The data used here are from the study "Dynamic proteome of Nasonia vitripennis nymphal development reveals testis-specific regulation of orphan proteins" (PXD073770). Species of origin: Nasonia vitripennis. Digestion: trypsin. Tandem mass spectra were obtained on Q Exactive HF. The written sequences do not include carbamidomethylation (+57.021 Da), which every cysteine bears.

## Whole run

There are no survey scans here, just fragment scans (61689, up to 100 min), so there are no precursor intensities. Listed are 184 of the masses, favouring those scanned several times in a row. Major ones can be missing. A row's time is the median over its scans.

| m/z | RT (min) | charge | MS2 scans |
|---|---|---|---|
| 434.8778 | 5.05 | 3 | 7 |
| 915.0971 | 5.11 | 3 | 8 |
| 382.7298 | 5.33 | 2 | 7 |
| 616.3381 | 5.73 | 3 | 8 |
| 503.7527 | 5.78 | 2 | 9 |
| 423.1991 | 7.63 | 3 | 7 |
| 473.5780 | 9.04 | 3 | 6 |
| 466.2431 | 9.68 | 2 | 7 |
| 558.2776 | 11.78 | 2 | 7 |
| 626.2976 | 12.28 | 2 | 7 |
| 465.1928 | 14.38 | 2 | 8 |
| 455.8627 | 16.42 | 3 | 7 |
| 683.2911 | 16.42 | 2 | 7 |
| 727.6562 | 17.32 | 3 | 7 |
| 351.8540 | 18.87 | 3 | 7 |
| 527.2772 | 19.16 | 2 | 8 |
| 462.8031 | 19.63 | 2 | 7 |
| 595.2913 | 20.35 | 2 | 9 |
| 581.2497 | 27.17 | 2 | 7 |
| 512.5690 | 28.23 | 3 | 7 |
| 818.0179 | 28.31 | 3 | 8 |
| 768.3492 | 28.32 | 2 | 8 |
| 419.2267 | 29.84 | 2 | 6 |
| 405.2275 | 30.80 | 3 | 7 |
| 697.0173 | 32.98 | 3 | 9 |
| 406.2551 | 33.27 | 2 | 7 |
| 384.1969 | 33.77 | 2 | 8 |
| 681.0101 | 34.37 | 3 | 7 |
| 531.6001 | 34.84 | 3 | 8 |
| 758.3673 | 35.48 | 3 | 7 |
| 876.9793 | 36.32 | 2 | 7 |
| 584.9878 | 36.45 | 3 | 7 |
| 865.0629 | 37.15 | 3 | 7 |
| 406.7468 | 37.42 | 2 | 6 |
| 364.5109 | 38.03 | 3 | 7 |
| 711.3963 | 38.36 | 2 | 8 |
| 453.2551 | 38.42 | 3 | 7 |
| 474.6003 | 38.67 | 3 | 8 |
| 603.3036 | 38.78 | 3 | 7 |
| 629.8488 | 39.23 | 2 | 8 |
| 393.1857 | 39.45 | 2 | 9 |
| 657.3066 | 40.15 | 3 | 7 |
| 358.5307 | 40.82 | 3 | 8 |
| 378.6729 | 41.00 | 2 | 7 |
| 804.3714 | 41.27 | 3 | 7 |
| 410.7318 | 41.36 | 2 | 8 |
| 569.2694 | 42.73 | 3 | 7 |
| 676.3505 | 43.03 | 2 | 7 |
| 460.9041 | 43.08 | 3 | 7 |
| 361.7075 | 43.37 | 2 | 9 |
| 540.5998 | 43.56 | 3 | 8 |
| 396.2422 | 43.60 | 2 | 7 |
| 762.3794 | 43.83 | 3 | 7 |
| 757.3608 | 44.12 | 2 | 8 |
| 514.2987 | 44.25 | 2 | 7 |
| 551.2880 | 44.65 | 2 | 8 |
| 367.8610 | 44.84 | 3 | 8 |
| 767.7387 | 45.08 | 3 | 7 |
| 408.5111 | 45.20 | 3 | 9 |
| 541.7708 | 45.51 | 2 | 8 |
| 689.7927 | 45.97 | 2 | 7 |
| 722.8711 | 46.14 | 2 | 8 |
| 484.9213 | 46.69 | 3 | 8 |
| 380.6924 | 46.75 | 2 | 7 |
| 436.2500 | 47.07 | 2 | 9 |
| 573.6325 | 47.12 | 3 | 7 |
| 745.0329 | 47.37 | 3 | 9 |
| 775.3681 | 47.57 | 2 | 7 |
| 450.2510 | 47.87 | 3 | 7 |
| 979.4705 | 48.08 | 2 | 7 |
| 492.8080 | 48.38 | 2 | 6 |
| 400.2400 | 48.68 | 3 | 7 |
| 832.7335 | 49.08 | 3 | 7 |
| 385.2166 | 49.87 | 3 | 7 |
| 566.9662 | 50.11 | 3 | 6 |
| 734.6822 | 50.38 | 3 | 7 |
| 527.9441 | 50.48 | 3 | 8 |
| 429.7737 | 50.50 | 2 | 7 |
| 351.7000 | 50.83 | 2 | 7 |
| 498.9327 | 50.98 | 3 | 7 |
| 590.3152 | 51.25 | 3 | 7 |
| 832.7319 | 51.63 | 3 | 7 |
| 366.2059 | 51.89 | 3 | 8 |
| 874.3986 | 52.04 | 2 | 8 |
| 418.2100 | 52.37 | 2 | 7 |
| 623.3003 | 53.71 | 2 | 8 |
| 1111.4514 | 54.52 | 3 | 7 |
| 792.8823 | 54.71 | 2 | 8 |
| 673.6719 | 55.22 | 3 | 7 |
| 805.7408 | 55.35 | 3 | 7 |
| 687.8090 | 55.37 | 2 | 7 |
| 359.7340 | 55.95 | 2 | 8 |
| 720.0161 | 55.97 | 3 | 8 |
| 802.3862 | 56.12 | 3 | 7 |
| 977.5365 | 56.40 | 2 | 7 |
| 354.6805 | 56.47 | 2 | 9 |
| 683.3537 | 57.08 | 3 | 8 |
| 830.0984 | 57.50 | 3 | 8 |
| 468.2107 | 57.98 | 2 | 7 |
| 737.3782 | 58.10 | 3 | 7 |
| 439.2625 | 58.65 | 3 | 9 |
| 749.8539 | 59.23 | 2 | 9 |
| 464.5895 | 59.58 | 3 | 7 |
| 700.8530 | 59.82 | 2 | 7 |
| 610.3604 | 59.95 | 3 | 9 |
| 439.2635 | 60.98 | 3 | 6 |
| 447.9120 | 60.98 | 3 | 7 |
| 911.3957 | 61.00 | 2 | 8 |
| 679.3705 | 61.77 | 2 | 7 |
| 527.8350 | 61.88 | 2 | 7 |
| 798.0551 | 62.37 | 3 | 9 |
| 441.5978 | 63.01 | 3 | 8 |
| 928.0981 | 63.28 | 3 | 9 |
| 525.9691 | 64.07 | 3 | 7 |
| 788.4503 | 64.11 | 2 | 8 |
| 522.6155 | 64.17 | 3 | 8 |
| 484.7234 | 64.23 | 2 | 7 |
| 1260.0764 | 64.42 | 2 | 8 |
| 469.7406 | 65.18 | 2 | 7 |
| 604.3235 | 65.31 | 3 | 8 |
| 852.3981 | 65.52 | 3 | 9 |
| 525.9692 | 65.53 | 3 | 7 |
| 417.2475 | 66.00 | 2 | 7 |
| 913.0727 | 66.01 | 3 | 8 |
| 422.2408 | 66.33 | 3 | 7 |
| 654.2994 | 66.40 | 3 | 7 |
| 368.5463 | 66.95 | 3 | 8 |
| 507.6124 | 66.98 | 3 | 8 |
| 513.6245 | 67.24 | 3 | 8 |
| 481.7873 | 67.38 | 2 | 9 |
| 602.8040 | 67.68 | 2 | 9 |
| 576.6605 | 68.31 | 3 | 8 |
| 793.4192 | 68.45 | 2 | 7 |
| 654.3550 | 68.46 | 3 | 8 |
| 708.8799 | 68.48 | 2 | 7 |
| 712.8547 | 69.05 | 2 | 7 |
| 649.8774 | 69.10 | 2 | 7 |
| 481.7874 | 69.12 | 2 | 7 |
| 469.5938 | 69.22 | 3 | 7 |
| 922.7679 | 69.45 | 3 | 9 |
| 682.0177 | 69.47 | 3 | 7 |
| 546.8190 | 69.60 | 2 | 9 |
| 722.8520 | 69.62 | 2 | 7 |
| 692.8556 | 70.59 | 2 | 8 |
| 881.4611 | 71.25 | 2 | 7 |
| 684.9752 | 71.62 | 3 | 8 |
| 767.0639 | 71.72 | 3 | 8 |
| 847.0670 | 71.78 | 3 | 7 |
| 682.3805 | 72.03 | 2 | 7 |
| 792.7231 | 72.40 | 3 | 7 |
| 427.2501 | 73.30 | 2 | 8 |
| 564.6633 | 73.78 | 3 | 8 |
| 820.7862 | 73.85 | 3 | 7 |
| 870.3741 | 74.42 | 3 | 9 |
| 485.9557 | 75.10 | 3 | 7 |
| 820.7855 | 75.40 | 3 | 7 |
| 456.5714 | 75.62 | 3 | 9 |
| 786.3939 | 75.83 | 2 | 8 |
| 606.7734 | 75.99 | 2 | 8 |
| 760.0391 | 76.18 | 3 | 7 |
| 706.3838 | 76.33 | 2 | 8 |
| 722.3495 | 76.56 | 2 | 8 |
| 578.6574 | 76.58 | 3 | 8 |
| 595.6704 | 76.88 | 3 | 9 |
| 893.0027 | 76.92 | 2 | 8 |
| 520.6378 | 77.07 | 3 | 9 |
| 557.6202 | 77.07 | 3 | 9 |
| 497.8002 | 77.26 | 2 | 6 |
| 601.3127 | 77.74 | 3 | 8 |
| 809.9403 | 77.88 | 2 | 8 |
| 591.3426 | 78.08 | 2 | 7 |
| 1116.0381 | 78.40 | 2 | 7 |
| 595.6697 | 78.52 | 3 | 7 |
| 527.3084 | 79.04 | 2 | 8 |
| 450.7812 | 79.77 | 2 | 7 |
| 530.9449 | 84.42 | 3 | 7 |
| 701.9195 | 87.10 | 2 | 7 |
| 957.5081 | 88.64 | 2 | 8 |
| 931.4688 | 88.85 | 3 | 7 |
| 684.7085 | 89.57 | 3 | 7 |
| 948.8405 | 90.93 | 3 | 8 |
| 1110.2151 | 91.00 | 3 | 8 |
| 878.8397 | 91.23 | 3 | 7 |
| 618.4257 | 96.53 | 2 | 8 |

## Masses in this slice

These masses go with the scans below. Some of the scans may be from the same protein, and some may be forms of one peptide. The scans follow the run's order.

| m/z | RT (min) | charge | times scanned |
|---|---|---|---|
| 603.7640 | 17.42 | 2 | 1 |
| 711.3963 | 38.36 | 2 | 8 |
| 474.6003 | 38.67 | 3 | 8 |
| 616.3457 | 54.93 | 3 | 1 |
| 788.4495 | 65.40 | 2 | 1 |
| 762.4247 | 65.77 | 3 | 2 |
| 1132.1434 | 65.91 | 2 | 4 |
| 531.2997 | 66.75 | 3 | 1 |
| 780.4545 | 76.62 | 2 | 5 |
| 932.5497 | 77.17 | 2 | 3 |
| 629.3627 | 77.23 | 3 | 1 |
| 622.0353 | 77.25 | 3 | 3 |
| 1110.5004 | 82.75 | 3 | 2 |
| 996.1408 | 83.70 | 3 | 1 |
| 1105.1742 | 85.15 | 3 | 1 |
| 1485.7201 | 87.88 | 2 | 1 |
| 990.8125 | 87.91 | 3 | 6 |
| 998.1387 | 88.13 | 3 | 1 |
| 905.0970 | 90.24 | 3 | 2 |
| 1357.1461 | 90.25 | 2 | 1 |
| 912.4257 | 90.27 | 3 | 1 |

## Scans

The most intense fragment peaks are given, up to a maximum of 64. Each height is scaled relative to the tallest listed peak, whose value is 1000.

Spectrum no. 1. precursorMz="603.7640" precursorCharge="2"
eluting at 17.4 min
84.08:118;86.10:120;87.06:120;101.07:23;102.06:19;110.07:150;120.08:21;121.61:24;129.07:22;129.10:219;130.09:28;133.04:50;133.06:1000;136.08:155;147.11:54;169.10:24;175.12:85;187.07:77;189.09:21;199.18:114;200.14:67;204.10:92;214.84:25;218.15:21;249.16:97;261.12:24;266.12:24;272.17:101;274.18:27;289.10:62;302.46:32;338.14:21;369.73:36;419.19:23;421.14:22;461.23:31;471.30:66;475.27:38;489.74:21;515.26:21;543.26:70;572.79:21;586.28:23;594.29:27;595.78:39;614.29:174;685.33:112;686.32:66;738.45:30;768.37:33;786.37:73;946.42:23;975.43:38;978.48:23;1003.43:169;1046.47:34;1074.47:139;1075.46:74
Match: YIEHAATCGAN (firm, 99%)
From: Beta-ureidopropionase (100114526, A0A7M7G229)
What each peak is: 86.10 immonium L/I, 87.06 immonium N, 101.07 int GA-CO, 102.06 immonium E, 110.07 immonium H, 129.07 int GA, 133.04 immonium C(cam), 133.06 y1, 136.08 immonium Y, 187.07 y2-NH3, 204.10 y2, 249.16 a2, 261.12 y3, 289.10 int CGA, 338.14 int EHA, 421.14 y4, 515.26 a4, 543.26 b4, 614.29 b5, 685.33 b6, 768.37 b7-H2O, 786.37 b7, 946.42 b8, 975.43 a9, 1003.43 b9, 1046.47 a10, 1074.47 b10

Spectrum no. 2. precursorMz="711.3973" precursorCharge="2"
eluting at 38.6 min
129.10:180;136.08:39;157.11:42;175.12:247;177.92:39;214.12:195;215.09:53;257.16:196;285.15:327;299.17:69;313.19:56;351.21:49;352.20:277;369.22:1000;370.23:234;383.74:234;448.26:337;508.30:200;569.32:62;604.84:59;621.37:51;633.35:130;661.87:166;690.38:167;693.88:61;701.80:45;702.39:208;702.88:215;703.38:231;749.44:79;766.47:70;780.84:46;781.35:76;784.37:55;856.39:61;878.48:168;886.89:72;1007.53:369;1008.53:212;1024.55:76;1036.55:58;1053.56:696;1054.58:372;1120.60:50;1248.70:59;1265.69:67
Match: VGGAIEEQLRPPR (firm, 99%)
From: Beta-ureidopropionase (100114526, A0A7M7G229)
What each peak is: 129.10 a2, 157.11 y1-H2O, 175.12 y1, 214.12 b3, 257.16 a4, 285.15 b4, 299.17 int GGAI, 351.21 y3-H2O, 352.20 y3-NH3, 369.22 y3, 383.74 y6²⁺, 448.26 y7²⁺, 508.30 y4-NH3, 569.32 y9²⁺, 604.84 y10²⁺, 633.35 y11²⁺, 702.39 precursor-H2O²⁺, 702.88 precursor-NH3²⁺, 703.38 precursor-NH3²⁺+i, 749.44 y6-NH3, 766.47 y6, 878.48 y7-NH3, 1024.55 y8, 1053.56 b10, 1120.60 y9-NH3, 1265.69 y11

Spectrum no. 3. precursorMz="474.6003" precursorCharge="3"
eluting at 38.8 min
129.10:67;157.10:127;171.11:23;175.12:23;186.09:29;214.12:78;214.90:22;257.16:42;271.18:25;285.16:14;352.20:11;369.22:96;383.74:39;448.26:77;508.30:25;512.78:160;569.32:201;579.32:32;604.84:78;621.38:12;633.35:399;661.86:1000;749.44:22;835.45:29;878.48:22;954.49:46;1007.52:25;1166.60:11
The same neutral mass as scan 2, in a different charge state and at about the same time. The peaks in common include that scan's b4, y1, y3, y6²⁺, y7²⁺, y9²⁺, y10²⁺ and y11²⁺.
Match: VGGAIEEQLRPPR (firm, 99%)
From: Beta-ureidopropionase (100114526, A0A7M7G229)
What each peak is: 129.10 a2, 157.10 b2, 175.12 y1, 186.09 int GGA, 214.12 b3, 257.16 a4, 285.16 b4, 352.20 y3-NH3, 369.22 y3, 383.74 y6²⁺, 448.26 y7²⁺, 508.30 y4-NH3, 512.78 y8²⁺, 569.32 y9²⁺, 604.84 y10²⁺, 621.38 y5-NH3, 633.35 y11²⁺, 661.86 y12²⁺, 749.44 y6-NH3, 878.48 y7-NH3

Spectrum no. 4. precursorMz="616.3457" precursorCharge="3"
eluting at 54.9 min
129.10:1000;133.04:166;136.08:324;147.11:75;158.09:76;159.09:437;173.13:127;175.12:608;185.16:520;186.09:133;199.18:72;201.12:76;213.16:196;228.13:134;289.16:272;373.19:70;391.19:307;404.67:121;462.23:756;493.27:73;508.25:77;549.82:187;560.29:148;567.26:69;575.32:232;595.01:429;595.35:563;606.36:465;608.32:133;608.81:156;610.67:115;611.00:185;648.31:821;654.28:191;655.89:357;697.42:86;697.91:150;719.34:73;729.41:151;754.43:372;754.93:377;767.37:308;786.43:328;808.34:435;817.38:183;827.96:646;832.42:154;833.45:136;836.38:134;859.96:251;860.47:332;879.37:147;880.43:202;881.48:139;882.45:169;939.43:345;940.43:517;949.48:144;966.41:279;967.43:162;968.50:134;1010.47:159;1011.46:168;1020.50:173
Match: KFNM[+15.9949]VIISPILERDR (firm, 99%)
From: Beta-ureidopropionase (100114526, A0A7M7G229)
What each peak is: 158.09 y1-NH3, 175.12 y1, 373.19 b3-NH3, 493.27 y8²⁺, 549.82 y9²⁺, 595.01 precursor-CH4SO³⁺, 595.35 precursor-CH4SO³⁺+i, 606.36 y10²⁺, 610.67 precursor-NH3³⁺, 655.89 y11²⁺, 729.41 y12²⁺, 754.43 y13-CH4SO²⁺, 754.93 y13-CH4SO²⁺+i, 786.43 y13²⁺, 827.96 b14-H2O²⁺, 859.96 y14²⁺, 860.47 y14²⁺+i, 881.48 y7-NH3
Likely interfering peptide: LSNSHDLLSACWASER, 3+, precursor 615.95. Ions: 201.12 b2, 391.19 y3, 462.23 y4, 648.31 y5, 654.28 b6, 767.37 b7, 808.34 y6, 879.37 y7, 966.41 y8

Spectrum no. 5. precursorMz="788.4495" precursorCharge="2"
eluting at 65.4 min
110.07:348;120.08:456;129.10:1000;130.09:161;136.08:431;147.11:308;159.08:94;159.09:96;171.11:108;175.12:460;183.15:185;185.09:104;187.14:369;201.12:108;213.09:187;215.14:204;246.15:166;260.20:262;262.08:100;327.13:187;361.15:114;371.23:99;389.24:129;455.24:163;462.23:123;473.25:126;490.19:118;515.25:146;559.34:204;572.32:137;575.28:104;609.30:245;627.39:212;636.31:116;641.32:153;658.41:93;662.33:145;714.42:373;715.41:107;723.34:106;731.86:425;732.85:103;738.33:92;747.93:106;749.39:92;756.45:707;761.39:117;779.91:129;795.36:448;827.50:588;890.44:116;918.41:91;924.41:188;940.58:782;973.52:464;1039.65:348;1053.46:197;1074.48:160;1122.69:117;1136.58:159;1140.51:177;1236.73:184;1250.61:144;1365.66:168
Match: KFNM[+15.9949]VIISPILER (firm, 99%)
From: Beta-ureidopropionase (100114526, A0A7M7G229)
What each peak is: 120.08 immonium F, 175.12 y1, 361.15 int NM[+15.9949]V, 473.25 b4-CH4SO, 572.32 b5-CH4SO, 627.39 y5, 636.31 b5, 714.42 y6, 715.41 y12-H2O²⁺, 749.39 b6, 756.45 precursor-CH4SO²⁺, 827.50 y7, 940.58 y8, 1039.65 y9, 1122.69 y10-CH4SO, 1236.73 y11-CH4SO
Likely interfering peptide: IPDNYGEEVGIELK, 2+, precursor 788.40. Ions: 147.11 y1, 260.20 y2, 389.24 y3, 559.34 y5, 973.52 y9, 1136.58 y10, 1365.66 y12

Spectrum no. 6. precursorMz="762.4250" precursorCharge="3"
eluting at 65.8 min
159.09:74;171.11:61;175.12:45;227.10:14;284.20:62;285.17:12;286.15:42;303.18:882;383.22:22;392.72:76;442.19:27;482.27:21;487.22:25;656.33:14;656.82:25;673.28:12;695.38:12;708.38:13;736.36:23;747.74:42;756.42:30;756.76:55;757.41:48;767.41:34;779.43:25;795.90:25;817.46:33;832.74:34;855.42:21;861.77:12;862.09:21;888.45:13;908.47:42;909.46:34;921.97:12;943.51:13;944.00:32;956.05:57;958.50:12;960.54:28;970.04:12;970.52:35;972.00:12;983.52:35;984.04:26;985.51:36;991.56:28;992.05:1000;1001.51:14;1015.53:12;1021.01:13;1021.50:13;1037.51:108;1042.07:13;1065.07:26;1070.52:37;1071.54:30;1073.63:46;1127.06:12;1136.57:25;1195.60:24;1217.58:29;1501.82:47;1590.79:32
Match: no confident match

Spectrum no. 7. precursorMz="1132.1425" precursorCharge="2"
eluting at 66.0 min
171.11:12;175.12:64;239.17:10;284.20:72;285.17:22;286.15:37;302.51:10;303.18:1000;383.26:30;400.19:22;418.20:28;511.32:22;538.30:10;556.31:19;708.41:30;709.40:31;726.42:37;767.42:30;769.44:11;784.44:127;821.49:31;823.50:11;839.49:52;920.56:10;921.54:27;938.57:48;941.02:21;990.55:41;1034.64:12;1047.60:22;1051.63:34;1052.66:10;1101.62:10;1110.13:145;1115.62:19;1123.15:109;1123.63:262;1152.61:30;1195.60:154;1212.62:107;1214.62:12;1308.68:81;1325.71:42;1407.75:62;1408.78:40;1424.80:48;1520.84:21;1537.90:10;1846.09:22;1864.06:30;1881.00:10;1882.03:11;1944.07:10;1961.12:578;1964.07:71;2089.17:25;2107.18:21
Match: VAIVQNTIVLPTTEPIRDQR (firm, 99%)
From: Beta-ureidopropionase (100114526, A0A7M7G229)
What each peak is: 171.11 b2, 175.12 y1, 284.20 b3, 285.17 y2-H2O, 286.15 y2-NH3, 303.18 y2, 383.26 b4, 400.19 y3-H2O, 418.20 y3, 511.32 b5, 708.41 b7-H2O, 709.40 b7-NH3, 726.42 b7, 767.42 y6-NH3, 769.44 y13²⁺, 784.44 y6, 821.49 b8-H2O, 839.49 b8, 920.56 b9-H2O, 921.54 b9-NH3, 938.57 b9, 941.02 y16²⁺, 990.55 y17²⁺, 1051.63 b10, 1123.15 precursor-H2O²⁺, 1123.63 precursor-NH3²⁺, 1195.60 y10-NH3, 1212.62 y10, 1308.68 y11-NH3, 1325.71 y11, 1407.75 y12-NH3, 1424.80 y12, 1520.84 y13-NH3, 1846.09 b17, 1881.00 y16, 1944.07 b18-NH3, 1961.12 b18, 2089.17 b19

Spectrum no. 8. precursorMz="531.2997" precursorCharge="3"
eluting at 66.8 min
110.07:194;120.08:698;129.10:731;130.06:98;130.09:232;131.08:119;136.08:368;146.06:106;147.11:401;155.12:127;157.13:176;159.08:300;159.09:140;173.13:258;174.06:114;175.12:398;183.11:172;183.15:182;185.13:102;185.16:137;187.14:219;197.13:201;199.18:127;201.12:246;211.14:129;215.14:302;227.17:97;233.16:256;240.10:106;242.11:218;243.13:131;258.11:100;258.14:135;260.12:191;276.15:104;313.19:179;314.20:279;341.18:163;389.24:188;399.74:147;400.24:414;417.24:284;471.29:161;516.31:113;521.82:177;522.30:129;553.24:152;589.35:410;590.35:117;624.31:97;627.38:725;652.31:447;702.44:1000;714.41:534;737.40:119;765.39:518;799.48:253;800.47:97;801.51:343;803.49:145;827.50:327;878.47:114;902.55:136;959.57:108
Relative to scan 5, the neutral mass is about 15.99 Da heavier. Shared peaks include that scan's y1, y5, y6 and y7. Shifted by that mass: that scan's b5 to 652.31, b6 to 765.39.
Match: KFNM[+31.9898]VIISPILER (good, 85%)
From: Beta-ureidopropionase (100114526, A0A7M7G229)
What each peak is: 120.08 immonium F, 175.12 y1, 314.20 y5²⁺, 417.24 y3, 553.24 b4, 627.38 y5, 652.31 b5, 714.41 y6, 737.40 a6, 765.39 b6, 827.50 y7, 878.47 b7

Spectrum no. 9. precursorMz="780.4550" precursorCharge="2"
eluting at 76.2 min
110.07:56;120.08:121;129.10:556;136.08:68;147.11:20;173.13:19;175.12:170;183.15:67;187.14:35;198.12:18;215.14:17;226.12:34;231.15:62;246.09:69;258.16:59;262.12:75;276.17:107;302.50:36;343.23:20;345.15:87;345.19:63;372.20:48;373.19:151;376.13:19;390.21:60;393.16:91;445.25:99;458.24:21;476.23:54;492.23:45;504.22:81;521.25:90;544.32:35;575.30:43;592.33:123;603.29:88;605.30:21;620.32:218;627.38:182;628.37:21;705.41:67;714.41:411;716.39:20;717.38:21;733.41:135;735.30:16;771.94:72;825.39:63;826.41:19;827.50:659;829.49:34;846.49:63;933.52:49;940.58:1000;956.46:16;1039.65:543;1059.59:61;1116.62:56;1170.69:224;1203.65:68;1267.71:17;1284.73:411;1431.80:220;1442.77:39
Compared with scan 5, this peptide measures about 15.99 Da lighter. The peaks in common include scan 5's y1, y5, y6, y7, y8 and y9. Moved by the same mass: scan 5's b5 to 620.32, b6 to 733.41.
Match: KFNMVIISPILER (firm, 99%)
From: Beta-ureidopropionase (100114526, A0A7M7G229)
What each peak is: 120.08 immonium F, 175.12 y1, 246.09 int NM, 258.16 b2-H2O, 262.12 int FN, 276.17 b2, 372.20 b3-H2O, 373.19 b3-NH3, 390.21 b3, 393.16 int FNM, 458.24 int NMVI, 492.23 int FNMV, 504.22 b4-NH3, 521.25 b4, 592.33 a5, 603.29 b5-NH3, 620.32 b5, 627.38 y5, 705.41 a6, 714.41 y6, 733.41 b6, 771.94 precursor-NH3²⁺, 827.50 y7, 846.49 b7, 933.52 b8, 940.58 y8, 1039.65 y9, 1170.69 y10, 1267.71 y11-NH3, 1284.73 y11, 1431.80 y12

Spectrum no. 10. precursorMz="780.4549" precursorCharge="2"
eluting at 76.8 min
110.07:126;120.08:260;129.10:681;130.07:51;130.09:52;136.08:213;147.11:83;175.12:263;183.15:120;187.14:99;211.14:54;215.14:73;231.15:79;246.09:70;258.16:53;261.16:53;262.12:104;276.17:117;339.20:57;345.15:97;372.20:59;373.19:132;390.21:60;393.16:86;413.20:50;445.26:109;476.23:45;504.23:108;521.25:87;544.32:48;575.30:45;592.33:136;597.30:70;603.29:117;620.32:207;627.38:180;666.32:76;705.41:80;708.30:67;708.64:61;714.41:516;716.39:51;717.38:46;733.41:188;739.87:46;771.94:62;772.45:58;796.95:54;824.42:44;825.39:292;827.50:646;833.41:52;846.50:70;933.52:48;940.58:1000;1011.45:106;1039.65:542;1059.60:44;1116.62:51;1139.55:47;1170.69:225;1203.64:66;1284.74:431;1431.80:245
The same precursor as scan 9. Shared peaks include scan 9's y5, y6, y7, y8, y9, y10, y11 and y12.
Match: KFNMVIISPILER (firm, 99%)
From: Beta-ureidopropionase (100114526, A0A7M7G229)
What each peak is: 120.08 immonium F, 175.12 y1, 183.15 int PI-CO, 211.14 int PI, 246.09 int NM, 258.16 b2-H2O, 262.12 int FN, 276.17 b2, 372.20 b3-H2O, 373.19 b3-NH3, 390.21 b3, 393.16 int FNM, 504.23 b4-NH3, 521.25 b4, 592.33 a5, 603.29 b5-NH3, 620.32 b5, 627.38 y5, 705.41 a6, 714.41 y6, 733.41 b6, 771.94 precursor-NH3²⁺, 827.50 y7, 846.50 b7, 933.52 b8, 940.58 y8, 1039.65 y9, 1170.69 y10, 1284.74 y11, 1431.80 y12

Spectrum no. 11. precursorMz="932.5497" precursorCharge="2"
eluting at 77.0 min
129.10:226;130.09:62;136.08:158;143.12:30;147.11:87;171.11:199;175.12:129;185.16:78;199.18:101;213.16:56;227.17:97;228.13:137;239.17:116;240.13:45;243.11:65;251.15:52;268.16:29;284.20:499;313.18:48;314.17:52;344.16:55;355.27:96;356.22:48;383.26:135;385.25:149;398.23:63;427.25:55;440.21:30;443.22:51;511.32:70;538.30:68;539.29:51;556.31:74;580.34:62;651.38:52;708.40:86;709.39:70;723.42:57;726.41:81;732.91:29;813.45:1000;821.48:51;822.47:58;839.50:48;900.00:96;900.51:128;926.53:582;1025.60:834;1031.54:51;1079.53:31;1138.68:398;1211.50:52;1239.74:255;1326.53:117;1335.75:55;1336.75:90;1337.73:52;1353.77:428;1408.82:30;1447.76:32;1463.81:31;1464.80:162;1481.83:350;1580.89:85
Against scan 7, this peptide measures about 399.19 Da lighter. Recurring here: scan 7's b2, b3, b4, b5, b7, b8 and y1. Moved by the same mass: scan 7's y6 to 385.25 (y3 here), y10 to 813.45 (y7 here), y11 to 926.53 (y8 here), y12 to 1025.60 (y9 here), y16 to 1481.83 (y13 here).
Match: VAIVQNTIVLPTTEPIR (firm, 99%)
From: Beta-ureidopropionase (100114526, A0A7M7G229)
What each peak is: 143.12 a2, 171.11 b2, 175.12 y1, 185.16 int IV-CO, 213.16 int IV, 228.13 int VQ, 243.11 int QN, 284.20 b3, 344.16 int QNT, 355.27 a4, 383.26 b4, 385.25 y3, 443.22 int VQNT, 511.32 b5, 708.40 b7-H2O, 709.39 b7-NH3, 726.41 b7, 732.91 y13-NH3²⁺, 813.45 y7, 821.48 b8-H2O, 822.47 b8-NH3, 839.50 b8, 926.53 y8, 1025.60 y9, 1138.68 y10, 1239.74 y11, 1336.75 y12-NH3, 1353.77 y12, 1463.81 y13-H2O, 1464.80 y13-NH3, 1481.83 y13, 1580.89 y14

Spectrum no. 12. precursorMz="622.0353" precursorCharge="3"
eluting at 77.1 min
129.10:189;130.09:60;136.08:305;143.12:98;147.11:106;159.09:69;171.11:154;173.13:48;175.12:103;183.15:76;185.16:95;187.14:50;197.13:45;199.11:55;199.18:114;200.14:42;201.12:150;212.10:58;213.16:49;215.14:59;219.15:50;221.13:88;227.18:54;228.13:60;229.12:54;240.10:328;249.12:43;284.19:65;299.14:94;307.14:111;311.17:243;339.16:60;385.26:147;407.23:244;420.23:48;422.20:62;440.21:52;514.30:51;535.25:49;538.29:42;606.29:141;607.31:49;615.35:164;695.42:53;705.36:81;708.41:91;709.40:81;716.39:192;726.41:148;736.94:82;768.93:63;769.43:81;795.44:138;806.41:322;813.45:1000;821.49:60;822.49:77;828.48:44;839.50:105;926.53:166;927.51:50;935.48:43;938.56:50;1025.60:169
Same neutral mass as scan 11, in a different charge state and at about the same time. Shared peaks include scan 11's b3, b7, b8, y1, y3, y7, y8 and y9.
Match: VAIVQNTIVLPTTEPIR (firm, 99%)
From: Beta-ureidopropionase (100114526, A0A7M7G229)
What each peak is: 143.12 a2, 171.11 b2, 175.12 y1, 185.16 int IV-CO, 187.14 int TI-CO, 197.13 int TI-H2O, 199.11 int PT, 200.14 int VQ-CO, 213.16 int IV, 215.14 int TI, 228.13 int VQ, 284.19 b3, 385.26 y3, 407.23 y7²⁺, 514.30 y4, 615.35 y5, 708.41 b7-H2O, 716.39 y6, 726.41 b7, 795.44 y7-H2O, 813.45 y7, 821.49 b8-H2O, 839.50 b8, 926.53 y8, 938.56 b9, 1025.60 y9

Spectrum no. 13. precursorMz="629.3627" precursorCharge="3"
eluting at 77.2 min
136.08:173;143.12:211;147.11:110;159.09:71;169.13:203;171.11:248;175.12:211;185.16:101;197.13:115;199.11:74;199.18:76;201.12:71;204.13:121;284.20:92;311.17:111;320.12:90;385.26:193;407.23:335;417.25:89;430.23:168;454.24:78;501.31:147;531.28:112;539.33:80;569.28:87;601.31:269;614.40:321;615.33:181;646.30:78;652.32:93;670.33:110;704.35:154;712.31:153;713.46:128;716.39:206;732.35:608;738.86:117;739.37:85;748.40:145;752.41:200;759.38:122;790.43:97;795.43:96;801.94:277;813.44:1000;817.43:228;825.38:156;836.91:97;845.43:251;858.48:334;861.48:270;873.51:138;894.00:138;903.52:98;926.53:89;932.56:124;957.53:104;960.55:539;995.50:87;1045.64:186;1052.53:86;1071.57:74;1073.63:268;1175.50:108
Match: unknown

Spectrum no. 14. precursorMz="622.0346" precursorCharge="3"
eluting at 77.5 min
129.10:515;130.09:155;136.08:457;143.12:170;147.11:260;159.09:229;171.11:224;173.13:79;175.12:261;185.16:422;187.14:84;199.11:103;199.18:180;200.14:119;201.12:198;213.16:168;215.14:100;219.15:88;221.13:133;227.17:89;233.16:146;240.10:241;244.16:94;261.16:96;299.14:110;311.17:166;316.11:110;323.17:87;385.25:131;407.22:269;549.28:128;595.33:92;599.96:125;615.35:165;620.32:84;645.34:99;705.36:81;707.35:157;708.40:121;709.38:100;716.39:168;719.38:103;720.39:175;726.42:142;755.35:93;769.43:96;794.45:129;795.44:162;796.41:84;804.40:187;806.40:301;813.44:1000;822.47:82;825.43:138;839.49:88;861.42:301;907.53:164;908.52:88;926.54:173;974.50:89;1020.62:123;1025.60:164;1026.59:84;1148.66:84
Same precursor as scan 12 and at about the same time. The peaks in common include scan 12's y1, y3, y5, y6, y7, y7²⁺, y8 and y9.
Match: VAIVQNTIVLPTTEPIR (firm, 99%)
From: Beta-ureidopropionase (100114526, A0A7M7G229)
What each peak is: 143.12 a2, 171.11 b2, 175.12 y1, 385.25 y3, 407.22 y7²⁺, 615.35 y5, 708.40 b7-H2O, 709.38 b7-NH3, 716.39 y6, 726.42 b7, 795.44 y7-H2O, 796.41 y7-NH3, 813.44 y7, 822.47 b8-NH3, 839.49 b8, 908.52 y8-H2O, 926.54 y8, 1025.60 y9

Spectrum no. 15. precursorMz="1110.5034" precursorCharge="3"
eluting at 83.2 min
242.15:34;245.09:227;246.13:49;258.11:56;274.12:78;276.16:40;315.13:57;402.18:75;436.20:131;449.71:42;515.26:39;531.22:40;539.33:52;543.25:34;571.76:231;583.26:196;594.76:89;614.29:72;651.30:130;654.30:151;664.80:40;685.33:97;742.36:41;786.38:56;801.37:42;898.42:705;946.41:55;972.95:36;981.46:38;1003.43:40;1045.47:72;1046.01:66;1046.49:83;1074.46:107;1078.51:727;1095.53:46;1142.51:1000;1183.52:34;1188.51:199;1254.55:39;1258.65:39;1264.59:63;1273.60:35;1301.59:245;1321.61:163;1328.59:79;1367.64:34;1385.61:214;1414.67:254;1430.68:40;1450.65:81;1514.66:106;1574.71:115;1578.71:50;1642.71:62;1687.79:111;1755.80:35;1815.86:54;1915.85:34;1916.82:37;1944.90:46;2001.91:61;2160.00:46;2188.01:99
Compared with scan 1, this peptide measures about 2122.97 Da heavier. Shared peaks include scan 1's b4, b5, b6, b7, b8, b9 and b10.
Match: YIEHAATCGANILCLQEGWPM[+15.9949]PFAFCTR (firm, 99%)
From: Beta-ureidopropionase (100114526, A0A7M7G229)
What each peak is: 242.15 int LQ, 245.09 int PM[+15.9949], 246.13 int LC-CO, 258.11 int QE, 274.12 int LC, 276.16 y2, 315.13 int QEG, 402.18 int CLQ, 436.20 y3, 449.71 y7²⁺, 515.26 a4, 531.22 int CLQE, 543.25 b4, 571.76 y9²⁺, 583.26 y4, 594.76 b11²⁺, 614.29 b5, 651.30 b12²⁺, 654.30 y5, 664.80 y10²⁺, 685.33 b6, 786.38 b7, 801.37 y6, 898.42 y7, 946.41 b8, 972.95 b17²⁺, 981.46 y8-CH4SO, 1003.43 b9, 1074.46 b10, 1078.51 y9-CH4SO, 1142.51 y9, 1188.51 b11, 1264.59 y10-CH4SO, 1273.60 a12, 1301.59 b12, 1321.61 y11-CH4SO, 1328.59 y10, 1385.61 y11, 1414.67 b13, 1450.65 y12-CH4SO, 1514.66 y12, 1574.71 b14, 1578.71 y13-CH4SO, 1642.71 y13, 1687.79 b15, 1755.80 y14, 1815.86 b16, 1944.90 b17, 2001.91 b18

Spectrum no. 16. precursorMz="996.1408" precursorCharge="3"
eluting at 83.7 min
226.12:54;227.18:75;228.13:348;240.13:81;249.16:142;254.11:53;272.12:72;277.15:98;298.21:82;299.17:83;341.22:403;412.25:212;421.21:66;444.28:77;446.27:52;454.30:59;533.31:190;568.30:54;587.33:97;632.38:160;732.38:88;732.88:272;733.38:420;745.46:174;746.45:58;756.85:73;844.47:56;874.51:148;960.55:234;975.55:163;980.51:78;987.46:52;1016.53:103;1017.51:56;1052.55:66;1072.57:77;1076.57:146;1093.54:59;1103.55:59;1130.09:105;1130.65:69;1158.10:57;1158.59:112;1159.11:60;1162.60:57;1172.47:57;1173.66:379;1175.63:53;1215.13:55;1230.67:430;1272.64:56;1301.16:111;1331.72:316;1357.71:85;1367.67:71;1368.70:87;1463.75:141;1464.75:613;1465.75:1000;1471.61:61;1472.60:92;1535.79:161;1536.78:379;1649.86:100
Match: EKYPW[+15.9949]CEFAEDALTGPTTELVSSLAR (tentative, 40%)
From: Beta-ureidopropionase (100114526, A0A7M7G229), if the peptide is right
What each peak is: 240.13 b2-H2O, 421.21 b3, 446.27 y4, 533.31 y5, 587.33 y11²⁺, 632.38 y6, 745.46 y7, 874.51 y8, 975.55 y9, 980.51 y19-H2O²⁺, 1173.66 y11, 1230.67 y12, 1331.72 y13, 1471.61 b11

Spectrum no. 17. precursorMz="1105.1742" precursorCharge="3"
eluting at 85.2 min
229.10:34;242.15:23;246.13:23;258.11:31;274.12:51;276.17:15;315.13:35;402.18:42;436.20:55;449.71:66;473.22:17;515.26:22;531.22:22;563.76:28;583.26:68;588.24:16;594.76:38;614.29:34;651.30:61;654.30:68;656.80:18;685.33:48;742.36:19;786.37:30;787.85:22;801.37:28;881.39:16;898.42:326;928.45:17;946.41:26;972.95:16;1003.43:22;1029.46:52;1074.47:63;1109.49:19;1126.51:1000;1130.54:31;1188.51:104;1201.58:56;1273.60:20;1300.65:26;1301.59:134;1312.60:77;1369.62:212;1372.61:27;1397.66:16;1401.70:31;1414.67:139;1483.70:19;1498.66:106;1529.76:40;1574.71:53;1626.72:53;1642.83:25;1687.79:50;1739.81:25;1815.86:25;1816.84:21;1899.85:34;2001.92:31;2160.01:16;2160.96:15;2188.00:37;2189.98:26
Relative to scan 15, the neutral mass is about 15.99 Da lighter. Recurring here: scan 15's b18, y2, y3, y4, y5, y6, y7 and y7²⁺. Shifted by that mass, divided by the ion's charge: scan 15's y9 to 1126.51, y9²⁺ to 563.76, y10 to 1312.60, y10²⁺ to 656.80, y11 to 1369.62.
Match: YIEHAATCGANILCLQEGWPMPFAFCTR (firm, 99%)
From: Beta-ureidopropionase (100114526, A0A7M7G229)
What each peak is: 229.10 int PM, 242.15 int LQ, 246.13 int LC-CO, 258.11 int QE, 274.12 int LC, 276.17 y2, 315.13 int QEG, 402.18 int CLQ, 436.20 y3, 449.71 y7²⁺, 515.26 int LCLQ, 531.22 int CLQE, 563.76 y9²⁺, 583.26 y4, 594.76 b11²⁺, 614.29 b5, 651.30 b12²⁺, 654.30 y5, 656.80 y10²⁺, 685.33 b6, 786.37 b7, 787.85 b14²⁺, 801.37 y6, 881.39 y7-NH3, 898.42 y7, 946.41 b8, 972.95 b17²⁺, 1003.43 b9, 1029.46 y8, 1074.47 b10, 1109.49 y9-NH3, 1126.51 y9, 1188.51 b11, 1273.60 a12, 1301.59 b12, 1312.60 y10, 1369.62 y11, 1397.66 b13-NH3, 1414.67 b13, 1498.66 y12, 1574.71 b14, 1626.72 y13, 1687.79 b15, 1739.81 y14, 1815.86 b16, 1899.85 y15, 2001.92 b18, 2188.00 b19

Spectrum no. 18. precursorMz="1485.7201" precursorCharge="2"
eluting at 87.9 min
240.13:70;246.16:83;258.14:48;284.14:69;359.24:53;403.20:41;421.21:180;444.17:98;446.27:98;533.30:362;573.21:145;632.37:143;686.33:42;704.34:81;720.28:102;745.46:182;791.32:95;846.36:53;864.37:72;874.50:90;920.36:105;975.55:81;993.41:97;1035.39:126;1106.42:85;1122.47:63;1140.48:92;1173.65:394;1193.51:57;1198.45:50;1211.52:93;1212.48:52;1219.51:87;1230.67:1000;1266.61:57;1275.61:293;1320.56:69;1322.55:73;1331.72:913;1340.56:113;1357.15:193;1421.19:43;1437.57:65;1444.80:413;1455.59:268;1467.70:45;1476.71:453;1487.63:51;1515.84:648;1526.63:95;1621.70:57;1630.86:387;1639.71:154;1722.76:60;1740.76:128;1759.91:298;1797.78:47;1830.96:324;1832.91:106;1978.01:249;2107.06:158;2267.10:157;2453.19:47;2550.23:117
Match: EKYPWCEFAEDALTGPTTELVSSLAR (firm, 99%)
From: Beta-ureidopropionase (100114526, A0A7M7G229)
What each peak is: 240.13 b2-H2O, 246.16 y2, 258.14 b2, 284.14 int PW, 359.24 y3, 403.20 b3-H2O, 421.21 b3, 444.17 int PWC, 446.27 y4, 533.30 y5, 573.21 int PWCE, 632.37 y6, 686.33 b5-H2O, 704.34 b5, 720.28 int PWCEF, 745.46 y7, 791.32 int PWCEFA, 846.36 b6-H2O, 864.37 b6, 874.50 y8, 975.55 y9, 993.41 b7, 1122.47 b8-H2O, 1140.48 b8, 1173.65 y11, 1193.51 b9-H2O, 1211.52 b9, 1230.67 y12, 1266.61 y23-H2O²⁺, 1275.61 y23²⁺, 1322.55 b10-H2O, 1331.72 y13, 1340.56 b10, 1357.15 y24²⁺, 1421.19 y25²⁺, 1437.57 b11-H2O, 1444.80 y14, 1455.59 b11, 1476.71 precursor-H2O²⁺, 1515.84 y15, 1526.63 b12, 1621.70 b13-H2O, 1630.86 y16, 1639.71 b13, 1722.76 b14-H2O, 1740.76 b14, 1759.91 y17, 1797.78 b15, 1830.96 y18, 1978.01 y19, 2107.06 y20, 2267.10 y21, 2550.23 y23

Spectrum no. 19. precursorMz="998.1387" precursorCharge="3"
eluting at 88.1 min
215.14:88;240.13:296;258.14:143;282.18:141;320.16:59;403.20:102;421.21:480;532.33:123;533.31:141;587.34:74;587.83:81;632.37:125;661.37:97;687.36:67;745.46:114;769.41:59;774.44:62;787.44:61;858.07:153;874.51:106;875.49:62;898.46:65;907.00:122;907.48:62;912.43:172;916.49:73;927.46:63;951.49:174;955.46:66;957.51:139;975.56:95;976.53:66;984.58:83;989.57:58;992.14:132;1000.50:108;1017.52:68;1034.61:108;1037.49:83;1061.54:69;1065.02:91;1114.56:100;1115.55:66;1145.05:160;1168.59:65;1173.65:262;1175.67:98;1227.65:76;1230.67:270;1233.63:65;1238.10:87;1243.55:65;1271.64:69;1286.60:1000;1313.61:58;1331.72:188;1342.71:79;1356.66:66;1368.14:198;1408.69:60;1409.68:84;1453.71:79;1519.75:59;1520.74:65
Against scan 18, this peptide measures about 21.97 Da heavier. Recurring here: scan 18's y5, y6, y7, y8, y9, y11, y12 and y13. Moved by the same mass, divided by the ion's charge: that scan's y23²⁺ to 1286.60, y24²⁺ to 1368.14.
Match: EKYPWCEFAEDALTGPTTELVSSLAR plus a sodium ion in place of a proton (+21.982 Da), site not determined (good, 90%)
From: Beta-ureidopropionase (100114526, A0A7M7G229)
What each peak is: 215.14 int LT, 240.13 b2-H2O, 258.14 b2, 403.20 b3-H2O, 421.21 b3, 533.31 y5, 632.37 y6, 745.46 y7, 858.07 y23³⁺, 874.51 y8, 912.43 y24³⁺, 975.56 y9, 992.14 precursor-H2O³⁺, 1000.50 y19²⁺, 1065.02 y20²⁺, 1145.05 y21²⁺, 1173.65 y11, 1230.67 y12, 1238.10 y22²⁺, 1286.60 y23²⁺, 1331.72 y13, 1368.14 y24²⁺, 1409.68 b25²⁺

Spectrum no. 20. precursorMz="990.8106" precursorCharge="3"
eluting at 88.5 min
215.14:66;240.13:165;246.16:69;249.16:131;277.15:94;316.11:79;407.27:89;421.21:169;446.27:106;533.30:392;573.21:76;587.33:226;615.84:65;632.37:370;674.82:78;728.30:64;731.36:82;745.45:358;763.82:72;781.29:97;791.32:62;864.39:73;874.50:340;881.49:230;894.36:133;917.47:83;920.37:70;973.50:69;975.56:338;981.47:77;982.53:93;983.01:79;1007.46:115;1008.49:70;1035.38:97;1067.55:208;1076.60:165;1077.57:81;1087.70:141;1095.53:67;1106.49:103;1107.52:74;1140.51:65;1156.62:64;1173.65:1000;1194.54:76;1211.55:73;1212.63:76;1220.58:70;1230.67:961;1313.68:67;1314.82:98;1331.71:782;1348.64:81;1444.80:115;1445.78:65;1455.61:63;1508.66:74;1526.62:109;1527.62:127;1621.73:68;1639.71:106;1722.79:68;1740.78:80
The same neutral mass as scan 18, in a different charge state. Recurring here: scan 18's y6, y7, y8, y9, y11, y12, y13 and y14.
Match: EKYPWCEFAEDALTGPTTELVSSLAR (firm, 99%)
From: Beta-ureidopropionase (100114526, A0A7M7G229)
What each peak is: 215.14 int LT, 240.13 b2-H2O, 246.16 y2, 316.11 int AED, 421.21 b3, 446.27 y4, 533.30 y5, 573.21 int PWCE, 587.33 y11²⁺, 615.84 y12²⁺, 632.37 y6, 728.30 b11²⁺, 745.45 y7, 763.82 b12²⁺, 791.32 int PWCEFA, 864.39 b6, 874.50 y8, 975.56 y9, 1076.60 y10, 1156.62 y11-NH3, 1173.65 y11, 1230.67 y12, 1331.71 y13, 1348.64 y24-NH3²⁺, 1444.80 y14, 1455.61 b11, 1526.62 b12, 1527.62 b12+i, 1639.71 b13, 1740.78 b14

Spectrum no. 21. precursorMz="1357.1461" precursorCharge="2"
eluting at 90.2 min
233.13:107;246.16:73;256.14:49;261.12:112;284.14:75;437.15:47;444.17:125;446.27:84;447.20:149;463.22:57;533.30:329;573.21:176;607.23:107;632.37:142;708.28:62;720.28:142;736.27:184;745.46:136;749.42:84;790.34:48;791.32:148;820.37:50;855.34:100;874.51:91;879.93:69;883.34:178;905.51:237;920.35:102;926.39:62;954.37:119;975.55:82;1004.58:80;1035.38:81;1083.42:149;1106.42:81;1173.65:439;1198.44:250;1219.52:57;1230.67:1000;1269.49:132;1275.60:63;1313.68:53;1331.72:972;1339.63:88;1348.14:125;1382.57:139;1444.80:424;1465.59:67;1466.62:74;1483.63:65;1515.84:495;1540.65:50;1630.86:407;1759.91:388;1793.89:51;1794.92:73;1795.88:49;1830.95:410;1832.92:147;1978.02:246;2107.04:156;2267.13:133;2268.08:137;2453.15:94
Compared with scan 20, this peptide measures about 257.13 Da lighter. Recurring here: scan 20's y6, y7, y8, y9, y11, y12, y13 and y14. Shifted by that mass: scan 20's b12 to 1269.49 (b10 here), b13 to 1382.57 (b11 here), b14 to 1483.63 (b12 here).
Match: YPWCEFAEDALTGPTTELVSSLAR (firm, 99%)
From: Beta-ureidopropionase (100114526, A0A7M7G229)
What each peak is: 233.13 a2, 246.16 y2, 256.14 int PW-CO, 261.12 b2, 284.14 int PW, 437.15 int CEF, 444.17 int PWC, 446.27 y4, 447.20 b3, 533.30 y5, 573.21 int PWCE, 607.23 b4, 632.37 y6, 708.28 a5, 720.28 int PWCEF, 736.27 b5, 745.46 y7, 749.42 y15-H2O²⁺, 791.32 int PWCEFA, 855.34 a6, 874.51 y8, 883.34 b6, 926.39 a7, 954.37 b7, 975.55 y9, 1083.42 b8, 1173.65 y11, 1198.44 b9, 1230.67 y12, 1269.49 b10, 1275.60 y23²⁺, 1331.72 y13, 1348.14 precursor-H2O²⁺, 1382.57 b11, 1444.80 y14, 1465.59 b12-H2O, 1483.63 b12, 1515.84 y15, 1540.65 b13, 1630.86 y16, 1759.91 y17, 1830.95 y18, 1978.02 y19, 2107.04 y20, 2267.13 y21, 2453.15 y22

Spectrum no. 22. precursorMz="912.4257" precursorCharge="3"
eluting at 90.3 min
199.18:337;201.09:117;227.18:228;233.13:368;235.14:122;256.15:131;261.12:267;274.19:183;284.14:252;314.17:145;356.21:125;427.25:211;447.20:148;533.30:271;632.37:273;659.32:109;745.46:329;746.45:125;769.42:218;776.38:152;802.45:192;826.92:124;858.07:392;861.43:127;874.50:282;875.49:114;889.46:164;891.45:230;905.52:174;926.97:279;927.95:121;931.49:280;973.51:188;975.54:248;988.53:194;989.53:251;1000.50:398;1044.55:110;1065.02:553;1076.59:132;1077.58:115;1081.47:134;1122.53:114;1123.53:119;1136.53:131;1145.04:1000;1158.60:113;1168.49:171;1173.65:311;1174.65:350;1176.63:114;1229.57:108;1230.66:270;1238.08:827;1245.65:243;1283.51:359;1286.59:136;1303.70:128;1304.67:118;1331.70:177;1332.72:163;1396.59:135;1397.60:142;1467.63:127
Against scan 21, this peptide measures about 21.98 Da heavier. Shared peaks include that scan's y5, y6, y7, y8, y9, y11, y12 and y13. Moved by the same mass, divided by the ion's charge: that scan's y23²⁺ to 1286.59.
Match: YPWCEFAEDALTGPTTELVSSLAR and a sodium ion in place of a proton (+21.982 Da), position not fixed by the fragments (good, 90%)
From: Beta-ureidopropionase (100114526, A0A7M7G229)
What each peak is: 201.09 int AE, 233.13 a2, 256.15 int PW-CO, 261.12 b2, 284.14 int PW, 447.20 b3, 533.30 y5, 632.37 y6, 745.46 y7, 826.92 y16²⁺, 858.07 y23³⁺, 874.50 y8, 891.45 y17²⁺, 926.97 y18²⁺, 975.54 y9, 1000.50 y19²⁺, 1065.02 y20²⁺, 1076.59 y10, 1136.53 y21-NH3²⁺, 1145.04 y21²⁺, 1173.65 y11, 1174.65 y11+i, 1229.57 y22-NH3²⁺, 1230.66 y12, 1238.08 y22²⁺, 1286.59 y23²⁺, 1331.70 y13

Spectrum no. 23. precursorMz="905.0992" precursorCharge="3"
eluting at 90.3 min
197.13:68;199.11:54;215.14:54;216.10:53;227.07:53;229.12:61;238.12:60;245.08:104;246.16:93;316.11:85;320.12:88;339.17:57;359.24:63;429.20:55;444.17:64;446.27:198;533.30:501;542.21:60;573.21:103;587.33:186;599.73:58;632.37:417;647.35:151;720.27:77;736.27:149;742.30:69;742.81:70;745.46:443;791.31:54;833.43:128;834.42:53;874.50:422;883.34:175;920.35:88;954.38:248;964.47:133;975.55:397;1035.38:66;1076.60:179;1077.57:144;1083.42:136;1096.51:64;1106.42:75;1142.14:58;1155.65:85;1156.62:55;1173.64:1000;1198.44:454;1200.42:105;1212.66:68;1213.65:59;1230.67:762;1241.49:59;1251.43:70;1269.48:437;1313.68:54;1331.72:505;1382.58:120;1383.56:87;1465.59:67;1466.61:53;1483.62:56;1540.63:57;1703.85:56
Same neutral mass as scan 21, in a different charge state and at about the same time. Recurring here: scan 21's y5, y6, y7, y8, y9, y11, y12 and y13.
Match: YPWCEFAEDALTGPTTELVSSLAR (firm, 98%)
From: Beta-ureidopropionase (100114526, A0A7M7G229)
What each peak is: 197.13 int LT-H2O, 199.11 int PT, 215.14 int LT, 227.07 int ED-H2O, 245.08 int ED, 246.16 y2, 316.11 int AED, 359.24 y3, 429.20 b3-H2O, 444.17 int PWC, 446.27 y4, 533.30 y5, 573.21 int PWCE, 587.33 y11²⁺, 632.37 y6, 736.27 b5, 745.46 y7, 791.31 int PWCEFA, 874.50 y8, 883.34 b6, 954.38 b7, 975.55 y9, 1076.60 y10, 1083.42 b8, 1156.62 y11-NH3, 1173.64 y11, 1198.44 b9, 1212.66 y12-H2O, 1213.65 y12-NH3, 1230.67 y12, 1241.49 a10, 1269.48 b10, 1331.72 y13, 1382.58 b11, 1465.59 b12-H2O, 1483.62 b12, 1540.63 b13

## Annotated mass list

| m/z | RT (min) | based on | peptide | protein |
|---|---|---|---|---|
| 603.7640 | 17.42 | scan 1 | YIEHAATCGAN | Beta-ureidopropionase (A0A7M7G229) |
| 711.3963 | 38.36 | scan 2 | VGGAIEEQLRPPR | Beta-ureidopropionase (A0A7M7G229) |
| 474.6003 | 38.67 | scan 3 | VGGAIEEQLRPPR | Beta-ureidopropionase (A0A7M7G229) |
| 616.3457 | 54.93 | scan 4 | KFNM[+15.9949]VIISPILERDR | Beta-ureidopropionase (A0A7M7G229) |
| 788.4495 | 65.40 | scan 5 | KFNM[+15.9949]VIISPILER | Beta-ureidopropionase (A0A7M7G229) |
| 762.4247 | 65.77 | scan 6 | unlabelled | - |
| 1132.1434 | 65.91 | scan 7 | VAIVQNTIVLPTTEPIRDQR | Beta-ureidopropionase (A0A7M7G229) |
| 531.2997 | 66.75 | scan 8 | KFNM[+31.9898]VIISPILER | Beta-ureidopropionase (A0A7M7G229) |
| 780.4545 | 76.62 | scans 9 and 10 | KFNMVIISPILER | Beta-ureidopropionase (A0A7M7G229) |
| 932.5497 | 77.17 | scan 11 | VAIVQNTIVLPTTEPIR | Beta-ureidopropionase (A0A7M7G229) |
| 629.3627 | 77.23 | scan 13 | unlabelled | - |
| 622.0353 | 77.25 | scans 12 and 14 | VAIVQNTIVLPTTEPIR | Beta-ureidopropionase (A0A7M7G229) |
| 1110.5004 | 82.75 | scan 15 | YIEHAATCGANILCLQEGWPM[+15.9949]PFAFCTR | Beta-ureidopropionase (A0A7M7G229) |
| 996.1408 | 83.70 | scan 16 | EKYPW[+15.9949]CEFAEDALTGPTTELVSSLAR (only a guess) | Beta-ureidopropionase (A0A7M7G229), if the peptide is right |
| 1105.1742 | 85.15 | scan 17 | YIEHAATCGANILCLQEGWPMPFAFCTR | Beta-ureidopropionase (A0A7M7G229) |
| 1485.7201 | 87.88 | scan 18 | EKYPWCEFAEDALTGPTTELVSSLAR | Beta-ureidopropionase (A0A7M7G229) |
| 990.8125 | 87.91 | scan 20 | EKYPWCEFAEDALTGPTTELVSSLAR | Beta-ureidopropionase (A0A7M7G229) |
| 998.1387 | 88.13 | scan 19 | EKYPWCEFAEDALTGPTTELVSSLAR and a sodium ion in place of a proton (+21.982 Da), position not fixed by the fragments | Beta-ureidopropionase (A0A7M7G229) |
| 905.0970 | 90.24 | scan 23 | YPWCEFAEDALTGPTTELVSSLAR | Beta-ureidopropionase (A0A7M7G229) |
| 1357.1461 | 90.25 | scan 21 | YPWCEFAEDALTGPTTELVSSLAR | Beta-ureidopropionase (A0A7M7G229) |
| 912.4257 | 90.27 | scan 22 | YPWCEFAEDALTGPTTELVSSLAR + a sodium ion in place of a proton (+21.982 Da) (site open) | Beta-ureidopropionase (A0A7M7G229) |

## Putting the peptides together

- Scans 1, 2, 3, 4, 5, 7, 8, 9, 10, 11, 12, 14, 15, 17, 18, 19, 20, 21, 22 and 23: 9 peptides of Beta-ureidopropionase (100114526, A0A7M7G229). These scans cover residues 63-75, 79-98 and 108-176 of its 388 residues. Scan 16 may belong here too.